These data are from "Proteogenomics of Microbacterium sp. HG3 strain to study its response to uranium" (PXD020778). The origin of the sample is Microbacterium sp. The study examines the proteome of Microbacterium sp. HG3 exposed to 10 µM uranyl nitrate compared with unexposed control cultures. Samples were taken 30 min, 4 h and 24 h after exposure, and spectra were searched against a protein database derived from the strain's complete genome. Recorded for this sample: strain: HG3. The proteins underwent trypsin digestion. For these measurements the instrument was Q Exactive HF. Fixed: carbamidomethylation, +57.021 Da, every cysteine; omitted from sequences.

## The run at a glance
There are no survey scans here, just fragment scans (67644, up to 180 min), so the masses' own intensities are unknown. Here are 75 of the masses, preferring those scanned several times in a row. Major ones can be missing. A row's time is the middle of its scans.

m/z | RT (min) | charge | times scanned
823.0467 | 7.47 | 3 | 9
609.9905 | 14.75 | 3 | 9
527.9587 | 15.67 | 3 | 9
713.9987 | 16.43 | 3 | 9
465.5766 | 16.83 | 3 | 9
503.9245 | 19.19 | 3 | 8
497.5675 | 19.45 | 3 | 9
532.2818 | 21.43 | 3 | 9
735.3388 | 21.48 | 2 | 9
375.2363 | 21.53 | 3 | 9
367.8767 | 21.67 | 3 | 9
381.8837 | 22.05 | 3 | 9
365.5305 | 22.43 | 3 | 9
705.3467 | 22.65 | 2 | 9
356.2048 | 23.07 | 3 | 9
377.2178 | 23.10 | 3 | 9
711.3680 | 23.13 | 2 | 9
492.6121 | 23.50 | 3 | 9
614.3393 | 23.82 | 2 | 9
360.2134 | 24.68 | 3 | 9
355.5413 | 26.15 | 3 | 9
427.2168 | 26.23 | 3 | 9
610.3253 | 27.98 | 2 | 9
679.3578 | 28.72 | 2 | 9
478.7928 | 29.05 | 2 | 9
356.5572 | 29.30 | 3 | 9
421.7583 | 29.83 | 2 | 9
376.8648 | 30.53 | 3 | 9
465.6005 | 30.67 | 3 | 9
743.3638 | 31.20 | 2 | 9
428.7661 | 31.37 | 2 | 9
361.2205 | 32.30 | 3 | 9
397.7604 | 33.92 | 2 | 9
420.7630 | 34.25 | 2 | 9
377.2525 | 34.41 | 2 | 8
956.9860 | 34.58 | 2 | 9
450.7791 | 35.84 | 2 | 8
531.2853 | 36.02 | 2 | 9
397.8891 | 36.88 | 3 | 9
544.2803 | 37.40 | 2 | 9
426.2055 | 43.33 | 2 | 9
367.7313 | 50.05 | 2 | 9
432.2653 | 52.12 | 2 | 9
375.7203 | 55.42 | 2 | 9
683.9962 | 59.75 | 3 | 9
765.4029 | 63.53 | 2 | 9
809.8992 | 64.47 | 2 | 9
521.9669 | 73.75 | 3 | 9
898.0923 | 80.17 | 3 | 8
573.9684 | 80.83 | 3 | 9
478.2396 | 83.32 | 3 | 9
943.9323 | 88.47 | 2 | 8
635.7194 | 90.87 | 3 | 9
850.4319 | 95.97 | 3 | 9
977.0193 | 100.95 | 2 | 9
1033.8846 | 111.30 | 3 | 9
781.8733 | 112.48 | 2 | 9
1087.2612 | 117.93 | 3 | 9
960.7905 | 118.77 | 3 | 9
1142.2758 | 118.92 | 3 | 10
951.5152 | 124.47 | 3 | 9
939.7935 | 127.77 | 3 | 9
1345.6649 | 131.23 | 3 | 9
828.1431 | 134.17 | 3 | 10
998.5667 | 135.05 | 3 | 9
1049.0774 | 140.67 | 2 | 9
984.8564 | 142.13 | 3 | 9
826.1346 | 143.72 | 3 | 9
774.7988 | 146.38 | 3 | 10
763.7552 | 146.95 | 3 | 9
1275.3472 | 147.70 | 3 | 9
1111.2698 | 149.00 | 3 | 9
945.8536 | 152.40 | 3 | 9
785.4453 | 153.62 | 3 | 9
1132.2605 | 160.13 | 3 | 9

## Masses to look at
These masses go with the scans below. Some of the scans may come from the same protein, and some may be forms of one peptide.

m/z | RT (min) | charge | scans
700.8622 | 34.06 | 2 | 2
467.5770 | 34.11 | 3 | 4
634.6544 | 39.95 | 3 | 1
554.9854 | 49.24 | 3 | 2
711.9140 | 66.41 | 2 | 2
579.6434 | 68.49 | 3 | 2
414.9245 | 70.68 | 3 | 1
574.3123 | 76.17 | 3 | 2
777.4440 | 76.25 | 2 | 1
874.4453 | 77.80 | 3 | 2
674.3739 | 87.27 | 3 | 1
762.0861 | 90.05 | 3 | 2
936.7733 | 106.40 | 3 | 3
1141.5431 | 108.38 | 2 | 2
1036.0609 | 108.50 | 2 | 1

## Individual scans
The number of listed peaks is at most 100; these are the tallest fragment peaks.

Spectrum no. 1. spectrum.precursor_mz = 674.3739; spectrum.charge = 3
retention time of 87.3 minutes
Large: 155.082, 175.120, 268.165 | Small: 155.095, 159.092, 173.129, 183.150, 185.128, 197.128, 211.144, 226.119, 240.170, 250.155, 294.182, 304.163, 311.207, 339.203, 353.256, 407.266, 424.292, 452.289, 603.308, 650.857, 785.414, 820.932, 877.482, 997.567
Putative peptide: GPLIAPGDVREVITGIEER
Certainty: 0.90
Peak labels:
m/z 155.082: b2
m/z 175.120: y1
m/z 183.150: int PL-28
m/z 185.128: int IA
m/z 211.144: int PL
m/z 226.119: int APG
m/z 240.170: a3
m/z 250.155: b3-18
m/z 268.165: b3
m/z 304.163: y2
m/z 339.203: int IAPG
m/z 424.292: a5
m/z 452.289: b5
m/z 603.308: y5
m/z 650.857: y11^2
m/z 785.414: y14^2
m/z 820.932: y15^2
m/z 877.482: y16^2

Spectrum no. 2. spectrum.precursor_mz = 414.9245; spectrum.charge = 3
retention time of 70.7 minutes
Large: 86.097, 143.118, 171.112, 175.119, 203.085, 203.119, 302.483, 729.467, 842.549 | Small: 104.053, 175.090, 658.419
Putative peptide: VAMVLAILEKR
Certainty: 0.99
Peak labels:
m/z 86.097: immonium L/I
m/z 104.053: immonium M
m/z 143.118: a2
m/z 171.112: b2
m/z 175.090: int AM-28
m/z 175.119: y1
m/z 203.085: int AM
m/z 658.419: y5
m/z 729.467: y6
m/z 842.549: y7

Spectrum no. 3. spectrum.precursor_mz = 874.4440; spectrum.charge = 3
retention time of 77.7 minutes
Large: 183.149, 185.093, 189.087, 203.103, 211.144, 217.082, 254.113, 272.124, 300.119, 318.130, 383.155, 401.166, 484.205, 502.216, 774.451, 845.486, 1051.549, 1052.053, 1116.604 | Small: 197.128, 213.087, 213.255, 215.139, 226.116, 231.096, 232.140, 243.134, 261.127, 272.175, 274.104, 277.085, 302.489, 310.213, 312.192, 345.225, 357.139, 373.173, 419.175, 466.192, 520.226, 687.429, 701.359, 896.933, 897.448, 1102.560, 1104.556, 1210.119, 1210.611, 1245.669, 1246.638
Putative peptide: TTSETPLVSVLDETGRYAPSAAAER
Certainty: 0.60
From: Thiamine pyrophosphate-dependent dehydrogenase E1 component subunit alpha (NMQ05_17420, A0ACD4B616, Microbacterium maritypicum), if the peptide is right
Peak labels:
m/z 185.093: b2-18
m/z 203.103: b2
m/z 272.124: b3-18
m/z 300.119: int TSE-18
m/z 310.213: int PLV
m/z 312.192: int TPL
m/z 318.130: int TSE
m/z 401.166: b4-18
m/z 419.175: b4
m/z 502.216: b5-18
m/z 520.226: b5
m/z 701.359: y7
m/z 1051.549: y20^2
m/z 1052.053: y20^2 13C
m/z 1210.119: y23^2
m/z 1210.611: y23^2 13C

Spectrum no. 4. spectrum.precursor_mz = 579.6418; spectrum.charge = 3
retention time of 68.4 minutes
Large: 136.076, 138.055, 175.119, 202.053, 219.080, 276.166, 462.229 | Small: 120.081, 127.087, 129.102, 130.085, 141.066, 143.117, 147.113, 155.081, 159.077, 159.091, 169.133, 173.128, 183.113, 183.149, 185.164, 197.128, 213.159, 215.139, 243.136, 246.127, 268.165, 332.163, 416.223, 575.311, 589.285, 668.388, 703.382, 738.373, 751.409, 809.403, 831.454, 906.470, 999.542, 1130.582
Putative peptide: AM(ox)LPFRVPAYIGETR
Certainty: 0.99
From: Aminoglycoside phosphotransferase domain-containing protein (PWF71_10900, A0AAJ5SK17, Microbacterium maritypicum)
Peak labels:
m/z 120.081: immonium F
m/z 136.076: immonium Y
m/z 155.081: b2-64
m/z 169.133: int VP-28
m/z 175.119: y1
m/z 197.128: int VP
m/z 219.080: b2
m/z 268.165: b3-64
m/z 276.166: y2
m/z 332.163: b3
m/z 462.229: y4
m/z 575.311: y5
m/z 668.388: b6-64
m/z 703.382: y12^2
m/z 738.373: y6
m/z 751.409: y13-17^2
m/z 809.403: y7
m/z 831.454: b7
m/z 906.470: y8
m/z 999.542: b9

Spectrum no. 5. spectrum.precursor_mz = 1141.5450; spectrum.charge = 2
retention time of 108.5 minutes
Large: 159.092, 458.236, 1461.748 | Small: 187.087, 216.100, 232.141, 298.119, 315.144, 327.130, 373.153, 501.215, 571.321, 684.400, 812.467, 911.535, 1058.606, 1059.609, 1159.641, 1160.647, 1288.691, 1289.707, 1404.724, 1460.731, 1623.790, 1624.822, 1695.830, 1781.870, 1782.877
Putative peptide: DAWQSAYGDETFVQLLPEGR
Certainty: 0.99
Peak labels:
m/z 159.092: immonium W
m/z 216.100: int QS
m/z 232.141: y2
m/z 315.144: int WQ
m/z 373.153: b3
m/z 458.236: y4
m/z 501.215: b4
m/z 571.321: y5
m/z 684.400: y6
m/z 812.467: y7
m/z 911.535: y8
m/z 1058.606: y9
m/z 1059.609: y9 13C
m/z 1159.641: y10
m/z 1160.647: y10 13C
m/z 1288.691: y11
m/z 1460.731: y13
m/z 1623.790: y14
m/z 1781.870: y16

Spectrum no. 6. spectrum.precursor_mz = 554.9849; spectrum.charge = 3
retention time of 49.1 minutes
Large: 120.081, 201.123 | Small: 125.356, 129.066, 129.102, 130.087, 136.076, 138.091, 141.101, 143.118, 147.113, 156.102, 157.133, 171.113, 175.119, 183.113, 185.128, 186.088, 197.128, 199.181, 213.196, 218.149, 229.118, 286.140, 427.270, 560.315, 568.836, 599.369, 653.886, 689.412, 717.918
Putative peptide: DLGAGLGVGGHLTALRR
Certainty: 0.90
Peak labels:
m/z 129.066: int GA
m/z 143.118: int LG-28
m/z 157.133: int AL-28
m/z 171.113: int LG
m/z 175.119: y1
m/z 185.128: int AL
m/z 186.088: int GAG
m/z 201.123: a2
m/z 229.118: b2
m/z 286.140: b3
m/z 568.836: y11^2
m/z 653.886: y13^2
m/z 689.412: y14^2
m/z 717.918: y15^2

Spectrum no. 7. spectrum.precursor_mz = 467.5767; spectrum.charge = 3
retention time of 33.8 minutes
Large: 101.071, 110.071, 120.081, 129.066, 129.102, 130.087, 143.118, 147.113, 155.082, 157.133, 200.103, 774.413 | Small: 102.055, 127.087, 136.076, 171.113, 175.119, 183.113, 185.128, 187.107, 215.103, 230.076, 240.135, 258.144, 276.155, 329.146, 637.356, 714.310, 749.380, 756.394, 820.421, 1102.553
Putative peptide: AGAVDNVHTFIEK
Certainty: 0.99
Peak labels:
m/z 101.071: a2
m/z 102.055: immonium E
m/z 110.071: immonium H
m/z 120.081: immonium F
m/z 129.066: b2
m/z 129.102: y1-18
m/z 130.087: y1-17
m/z 143.118: int AV-28
m/z 147.113: y1
m/z 171.113: int AV
m/z 187.107: int VD-28
m/z 200.103: b3
m/z 215.103: int VD
m/z 230.076: int DN
m/z 258.144: y2-18
m/z 276.155: y2
m/z 329.146: int VDN
m/z 637.356: y5
m/z 774.413: y6
m/z 1102.553: y9

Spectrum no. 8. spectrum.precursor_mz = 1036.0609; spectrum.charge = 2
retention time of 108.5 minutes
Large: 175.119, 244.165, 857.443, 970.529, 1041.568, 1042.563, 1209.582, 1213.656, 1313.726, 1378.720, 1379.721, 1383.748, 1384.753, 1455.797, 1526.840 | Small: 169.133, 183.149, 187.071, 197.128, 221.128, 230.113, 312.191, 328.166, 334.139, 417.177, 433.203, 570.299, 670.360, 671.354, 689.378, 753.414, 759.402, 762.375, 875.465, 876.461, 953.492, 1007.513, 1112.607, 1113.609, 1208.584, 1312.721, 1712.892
Putative peptide: SPFTLAAAVTAALPGAEVTGAR
Certainty: 0.90
From: Aminoglycoside phosphotransferase domain-containing protein (PWF71_10900, A0AAJ5SK17, Microbacterium maritypicum)
Peak labels:
m/z 175.119: y1
m/z 230.113: int TGA
m/z 433.203: b4
m/z 670.360: b7-18
m/z 759.402: b8
m/z 857.443: y9
m/z 953.492: y10-17
m/z 970.529: y10
m/z 1041.568: y11
m/z 1042.563: y11 13C
m/z 1112.607: y12
m/z 1113.609: y12 13C
m/z 1213.656: y13
m/z 1312.721: y14
m/z 1383.748: y15
m/z 1384.753: y15 13C
Probably mixed in: DAFTQSNVAMMLSGSWTPK, 2+, precursor 1035.99. Ions: b2 187.071, y2 244.165, b3 334.139, y7 762.375, y8 875.465, y11 1208.584

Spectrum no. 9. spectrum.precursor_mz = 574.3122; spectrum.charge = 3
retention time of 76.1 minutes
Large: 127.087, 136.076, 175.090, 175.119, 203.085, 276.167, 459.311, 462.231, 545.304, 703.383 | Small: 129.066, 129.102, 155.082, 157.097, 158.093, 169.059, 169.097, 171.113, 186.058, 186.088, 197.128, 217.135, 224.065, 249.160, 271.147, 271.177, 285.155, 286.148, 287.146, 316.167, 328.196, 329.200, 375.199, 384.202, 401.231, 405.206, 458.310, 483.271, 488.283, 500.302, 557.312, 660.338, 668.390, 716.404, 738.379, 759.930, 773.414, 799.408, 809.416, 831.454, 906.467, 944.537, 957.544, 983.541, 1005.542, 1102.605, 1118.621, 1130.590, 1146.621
Against scan 4, the neutral mass is about 15.99 Da lighter. The peaks in common include that scan's y1, y2, y4, y6, y7, y8 and y12^2. Shifted by that mass: that scan's b2 to 203.085, b3 to 316.167, b9 to 983.541.
Putative peptide: AMLPFRVPAYIGETR
Certainty: 0.99
From: Aminoglycoside phosphotransferase domain-containing protein (PWF71_10900, A0AAJ5SK17, Microbacterium maritypicum)
Peak labels:
m/z 136.076: immonium Y
m/z 158.093: y1-17
m/z 169.097: int PA
m/z 171.113: int IG
m/z 175.090: a2
m/z 175.119: y1
m/z 197.128: int VP
m/z 203.085: b2
m/z 276.167: y2
m/z 316.167: b3
m/z 401.231: int PFR
m/z 405.206: y3
m/z 462.231: y4
m/z 483.271: b9-18^2
m/z 500.302: int PFRV
m/z 557.312: y5-18
m/z 668.390: int PFRVPA
m/z 703.383: y12^2
m/z 716.404: b6
m/z 738.379: y6
m/z 759.930: y13^2
m/z 809.416: y7
m/z 906.467: y8
m/z 983.541: b9
m/z 1005.542: y9
m/z 1118.621: a10
m/z 1146.621: b10

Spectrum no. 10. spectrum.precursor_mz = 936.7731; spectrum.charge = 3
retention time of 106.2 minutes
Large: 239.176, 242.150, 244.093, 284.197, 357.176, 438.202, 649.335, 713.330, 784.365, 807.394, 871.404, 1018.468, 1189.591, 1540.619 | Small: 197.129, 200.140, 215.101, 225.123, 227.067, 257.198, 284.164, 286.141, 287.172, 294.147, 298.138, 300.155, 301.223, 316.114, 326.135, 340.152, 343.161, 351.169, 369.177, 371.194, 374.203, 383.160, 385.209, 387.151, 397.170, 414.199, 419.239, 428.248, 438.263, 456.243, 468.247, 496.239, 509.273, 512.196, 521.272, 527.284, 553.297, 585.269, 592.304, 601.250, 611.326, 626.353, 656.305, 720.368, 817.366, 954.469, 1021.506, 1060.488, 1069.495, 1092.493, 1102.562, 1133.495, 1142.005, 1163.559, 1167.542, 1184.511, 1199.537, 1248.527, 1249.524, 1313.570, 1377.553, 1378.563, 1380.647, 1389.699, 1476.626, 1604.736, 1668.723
Putative peptide: GLLQDVADEAKKYEDDFSAGAFSGM(ox)K
Certainty: 0.99
Peak labels:
m/z 284.197: b3
m/z 286.141: int DVA
m/z 287.172: y3-64
m/z 294.147: y2
m/z 316.114: int ADE
m/z 343.161: int QDV
m/z 351.169: y3
m/z 357.176: int LQD
m/z 374.203: y4-64
m/z 387.151: int ADEA
m/z 414.199: int QDVA
m/z 438.202: y4
m/z 456.243: int LQDV
m/z 509.273: b5-18
m/z 521.272: y5-64
m/z 527.284: b5
m/z 585.269: y5
m/z 626.353: b6
m/z 656.305: y6
m/z 713.330: y7
m/z 720.368: y8-64
m/z 784.365: y8
m/z 807.394: y9-64
m/z 871.404: y9
m/z 954.469: y10-64
m/z 1018.468: y10
m/z 1069.495: y11-64
m/z 1133.495: y11
m/z 1248.527: y12
m/z 1313.570: y13-64
m/z 1377.553: y13
m/z 1378.563: y13 13C
m/z 1476.626: y14-64
m/z 1540.619: y14
m/z 1668.723: y15

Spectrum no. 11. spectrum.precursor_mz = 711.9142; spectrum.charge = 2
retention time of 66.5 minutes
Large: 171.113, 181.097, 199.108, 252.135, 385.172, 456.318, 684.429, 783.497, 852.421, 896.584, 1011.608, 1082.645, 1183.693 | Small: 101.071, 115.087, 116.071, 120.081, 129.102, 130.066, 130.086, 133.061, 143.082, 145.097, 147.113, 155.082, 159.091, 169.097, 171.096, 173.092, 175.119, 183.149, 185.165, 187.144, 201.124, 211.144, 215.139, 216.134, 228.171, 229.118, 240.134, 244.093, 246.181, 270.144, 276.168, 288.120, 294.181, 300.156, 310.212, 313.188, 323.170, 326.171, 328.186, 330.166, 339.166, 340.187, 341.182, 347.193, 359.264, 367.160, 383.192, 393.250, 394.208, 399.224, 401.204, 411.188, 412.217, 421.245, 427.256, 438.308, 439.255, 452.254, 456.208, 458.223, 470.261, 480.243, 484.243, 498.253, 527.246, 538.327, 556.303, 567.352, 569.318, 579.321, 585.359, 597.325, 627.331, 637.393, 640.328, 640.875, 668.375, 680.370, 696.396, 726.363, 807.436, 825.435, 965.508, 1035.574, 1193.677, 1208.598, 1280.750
Putative peptide: AAPTADIVVEPLVK
Certainty: 0.99
Peak labels:
m/z 115.087: a2
m/z 129.102: y1-18
m/z 130.086: y1-17
m/z 143.082: b2
m/z 145.097: int TA-28
m/z 147.113: y1
m/z 155.082: int TA-18
m/z 169.097: int AP
m/z 171.113: int PT-28
m/z 173.092: int TA
m/z 181.097: int PT-18
m/z 183.149: int PL-28
m/z 199.108: int PT
m/z 201.124: int DI-28
m/z 211.144: int PL
m/z 228.171: y2-18
m/z 229.118: int DI
m/z 240.134: b3
m/z 246.181: y2
m/z 252.135: int APT-18
m/z 270.144: int APT
m/z 288.120: int TAD
m/z 300.156: int ADI
m/z 310.212: int PLV
m/z 313.188: a4
m/z 323.170: b4-18
m/z 326.171: int VEP
m/z 328.186: int DIV
m/z 340.187: int EPL
m/z 341.182: b4
m/z 359.264: y3
m/z 385.172: int PTAD
m/z 394.208: b5-18
m/z 399.224: int ADIV
m/z 401.204: int TADI
m/z 412.217: b5
m/z 427.256: int DIVV
m/z 438.308: y4-18
m/z 439.255: int VEPL
m/z 456.318: y4
m/z 498.253: int PTADI
m/z 527.246: b6
m/z 567.352: y5-18
m/z 585.359: y5
m/z 597.325: int PTADIV
m/z 640.328: b7
m/z 640.875: y12^2
m/z 684.429: y6
m/z 783.497: y7
m/z 896.584: y8
m/z 1011.608: y9
m/z 1082.645: y10
m/z 1183.693: y11
m/z 1280.750: y12
Probably mixed in: TLDQIGDTFGVTR, 2+, precursor 711.86. Ions: y1 175.119, b2 215.139, y2 276.168, b3 330.166, b4 458.223, y5 579.321, y6 680.370, y8 852.421, y9 965.508, y11 1208.598

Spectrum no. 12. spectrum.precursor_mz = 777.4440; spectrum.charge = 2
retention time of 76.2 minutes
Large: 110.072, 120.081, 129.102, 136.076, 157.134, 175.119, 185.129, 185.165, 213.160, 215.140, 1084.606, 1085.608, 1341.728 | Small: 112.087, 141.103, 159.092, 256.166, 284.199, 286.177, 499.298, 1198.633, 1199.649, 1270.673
Putative peptide: none found

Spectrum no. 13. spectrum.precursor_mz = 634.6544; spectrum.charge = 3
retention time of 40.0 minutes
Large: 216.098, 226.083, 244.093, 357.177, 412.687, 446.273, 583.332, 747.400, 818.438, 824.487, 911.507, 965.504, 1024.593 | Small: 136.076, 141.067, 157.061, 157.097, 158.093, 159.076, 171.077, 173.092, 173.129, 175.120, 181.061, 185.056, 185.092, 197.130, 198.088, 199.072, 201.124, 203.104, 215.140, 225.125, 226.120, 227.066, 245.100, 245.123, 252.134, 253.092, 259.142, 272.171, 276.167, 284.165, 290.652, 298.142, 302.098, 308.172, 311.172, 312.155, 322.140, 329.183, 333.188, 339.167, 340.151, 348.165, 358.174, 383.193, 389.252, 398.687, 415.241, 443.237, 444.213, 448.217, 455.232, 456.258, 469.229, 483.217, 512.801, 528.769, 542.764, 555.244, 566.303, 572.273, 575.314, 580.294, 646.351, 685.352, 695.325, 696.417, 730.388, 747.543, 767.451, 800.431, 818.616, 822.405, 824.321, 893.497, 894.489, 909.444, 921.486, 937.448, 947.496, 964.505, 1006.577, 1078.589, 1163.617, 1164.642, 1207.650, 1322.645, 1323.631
Putative peptide: RGSAAHDELFATAEGITR
Certainty: 0.99
Peak labels:
m/z 158.093: y1-17
m/z 175.120: y1
m/z 198.088: int GSA-18
m/z 216.098: int GSA
m/z 259.142: y2-17
m/z 276.167: y2
m/z 290.652: b6^2
m/z 348.165: b7^2
m/z 389.252: y3
m/z 412.687: b8^2
m/z 415.241: a5
m/z 443.237: b5
m/z 446.273: y4
m/z 469.229: b9^2
m/z 542.764: b10^2
m/z 575.314: y5
m/z 580.294: b6
m/z 646.351: y6
m/z 695.325: b7
m/z 747.400: y7
m/z 800.431: y8-18
m/z 818.438: y8
m/z 937.448: b9
m/z 947.496: y9-18
m/z 965.504: y9
m/z 1078.589: y10

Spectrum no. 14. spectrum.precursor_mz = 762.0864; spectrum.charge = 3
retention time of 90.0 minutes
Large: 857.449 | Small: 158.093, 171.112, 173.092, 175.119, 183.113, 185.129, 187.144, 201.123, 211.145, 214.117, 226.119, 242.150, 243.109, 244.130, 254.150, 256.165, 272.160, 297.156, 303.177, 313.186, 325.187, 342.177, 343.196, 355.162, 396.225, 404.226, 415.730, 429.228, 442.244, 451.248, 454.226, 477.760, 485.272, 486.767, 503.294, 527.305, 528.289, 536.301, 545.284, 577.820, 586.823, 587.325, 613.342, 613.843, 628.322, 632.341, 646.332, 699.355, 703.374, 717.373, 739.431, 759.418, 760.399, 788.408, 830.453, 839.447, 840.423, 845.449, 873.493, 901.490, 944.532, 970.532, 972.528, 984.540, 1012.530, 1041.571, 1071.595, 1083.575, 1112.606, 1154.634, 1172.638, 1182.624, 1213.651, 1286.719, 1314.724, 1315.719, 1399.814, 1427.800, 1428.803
Against scan 8, the neutral mass is about 213.13 Da heavier. The peaks in common include scan 8's y1, y9, y10, y11, y12 and y13. Moved by the same mass: scan 8's b4 to 646.332 (b6 here), b8 to 972.528 (b10 here).
Putative peptide: GRSPFTLAAAVTAALPGAEVTGAR
Certainty: 0.99
From: Aminoglycoside phosphotransferase domain-containing protein (PWF71_10900, A0AAJ5SK17, Microbacterium maritypicum)
Peak labels:
m/z 158.093: y1-17
m/z 171.112: int AV
m/z 173.092: int TA
m/z 175.119: y1
m/z 183.113: int VT-18
m/z 185.129: int LA
m/z 201.123: int VT
m/z 211.145: int LP
m/z 214.117: int AAA
m/z 226.119: int PGA
m/z 242.150: int AAV
m/z 244.130: int TAA
m/z 254.150: int AVT-18
m/z 256.165: int LAA
m/z 272.160: int AVT
m/z 303.177: y3
m/z 313.186: int AAAV
m/z 343.196: int AAVT
m/z 355.162: int PGAE
m/z 404.226: y4
m/z 415.730: b8^2
m/z 429.228: y9^2
m/z 442.244: b9-18^2
m/z 451.248: b9^2
m/z 454.226: int PGAEV
m/z 477.760: b10-18^2
m/z 486.767: b10^2
m/z 503.294: y5
m/z 536.301: b11^2
m/z 545.284: b5
m/z 577.820: b12-18^2
m/z 586.823: b12^2
m/z 587.325: b12^2 13C
m/z 613.342: b13-18^2
m/z 613.843: b13-18^2 13C
m/z 628.322: b6-18
m/z 632.341: y6
m/z 646.332: b6
m/z 703.374: y7
m/z 759.418: b7
m/z 760.399: y8
m/z 830.453: b8
m/z 840.423: y9-17
m/z 857.449: y9
m/z 873.493: a9
m/z 901.490: b9
m/z 944.532: a10
m/z 970.532: y10
m/z 972.528: b10
m/z 1041.571: y11
m/z 1071.595: b11
m/z 1112.606: y12
m/z 1154.634: b12-18
m/z 1172.638: b12
m/z 1213.651: y13
m/z 1286.719: a14
m/z 1314.724: b14
m/z 1315.719: b14 13C
m/z 1399.814: a15
m/z 1427.800: b15
m/z 1428.803: b15 13C

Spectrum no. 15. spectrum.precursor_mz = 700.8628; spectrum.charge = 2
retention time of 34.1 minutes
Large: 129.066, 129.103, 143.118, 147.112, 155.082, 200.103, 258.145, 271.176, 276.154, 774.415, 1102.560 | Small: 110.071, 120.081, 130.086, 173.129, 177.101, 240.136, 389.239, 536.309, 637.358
The same neutral mass as scan 7, at another charge and at about the same time. The peaks in common include scan 7's b2, b3, y1, y2, y5, y6 and y9.
Putative peptide: AGAVDNVHTFIEK
Certainty: 0.99
Peak labels:
m/z 110.071: immonium H
m/z 120.081: immonium F
m/z 129.066: b2
m/z 129.103: y1-18
m/z 130.086: y1-17
m/z 147.112: y1
m/z 200.103: b3
m/z 258.145: y2-18
m/z 276.154: y2
m/z 389.239: y3
m/z 536.309: y4
m/z 637.358: y5
m/z 774.415: y6
m/z 1102.560: y9

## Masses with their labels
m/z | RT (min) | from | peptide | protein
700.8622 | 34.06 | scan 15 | AGAVDNVHTFIEK | -
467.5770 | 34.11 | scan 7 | AGAVDNVHTFIEK | -
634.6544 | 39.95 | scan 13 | RGSAAHDELFATAEGITR | -
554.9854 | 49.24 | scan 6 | DLGAGLGVGGHLTALRR | -
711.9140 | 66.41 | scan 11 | AAPTADIVVEPLVK | -
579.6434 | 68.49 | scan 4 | AM(ox)LPFRVPAYIGETR | Aminoglycoside phosphotransferase domain-containing protein (A0AAJ5SK17)
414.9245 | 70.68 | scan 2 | VAMVLAILEKR | -
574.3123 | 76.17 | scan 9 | AMLPFRVPAYIGETR | Aminoglycoside phosphotransferase domain-containing protein (A0AAJ5SK17)
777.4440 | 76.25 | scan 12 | unknown | -
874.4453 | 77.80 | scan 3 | TTSETPLVSVLDETGRYAPSAAAER (uncertain) | Thiamine pyrophosphate-dependent dehydrogenase E1 component subunit alpha (A0ACD4B616), if the peptide is right
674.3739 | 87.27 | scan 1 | GPLIAPGDVREVITGIEER | -
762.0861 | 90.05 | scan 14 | GRSPFTLAAAVTAALPGAEVTGAR | Aminoglycoside phosphotransferase domain-containing protein (A0AAJ5SK17)
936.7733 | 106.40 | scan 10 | GLLQDVADEAKKYEDDFSAGAFSGM(ox)K | -
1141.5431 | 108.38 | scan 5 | DAWQSAYGDETFVQLLPEGR | -
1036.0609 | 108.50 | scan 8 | SPFTLAAAVTAALPGAEVTGAR | Aminoglycoside phosphotransferase domain-containing protein (A0AAJ5SK17)

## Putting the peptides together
- Scans 4, 8, 9 and 14: 3 peptides of Aminoglycoside phosphotransferase domain-containing protein (PWF71_10900, A0AAJ5SK17, Microbacterium maritypicum). These scans cover residues 2-25 and 78-92 of its 453 residues.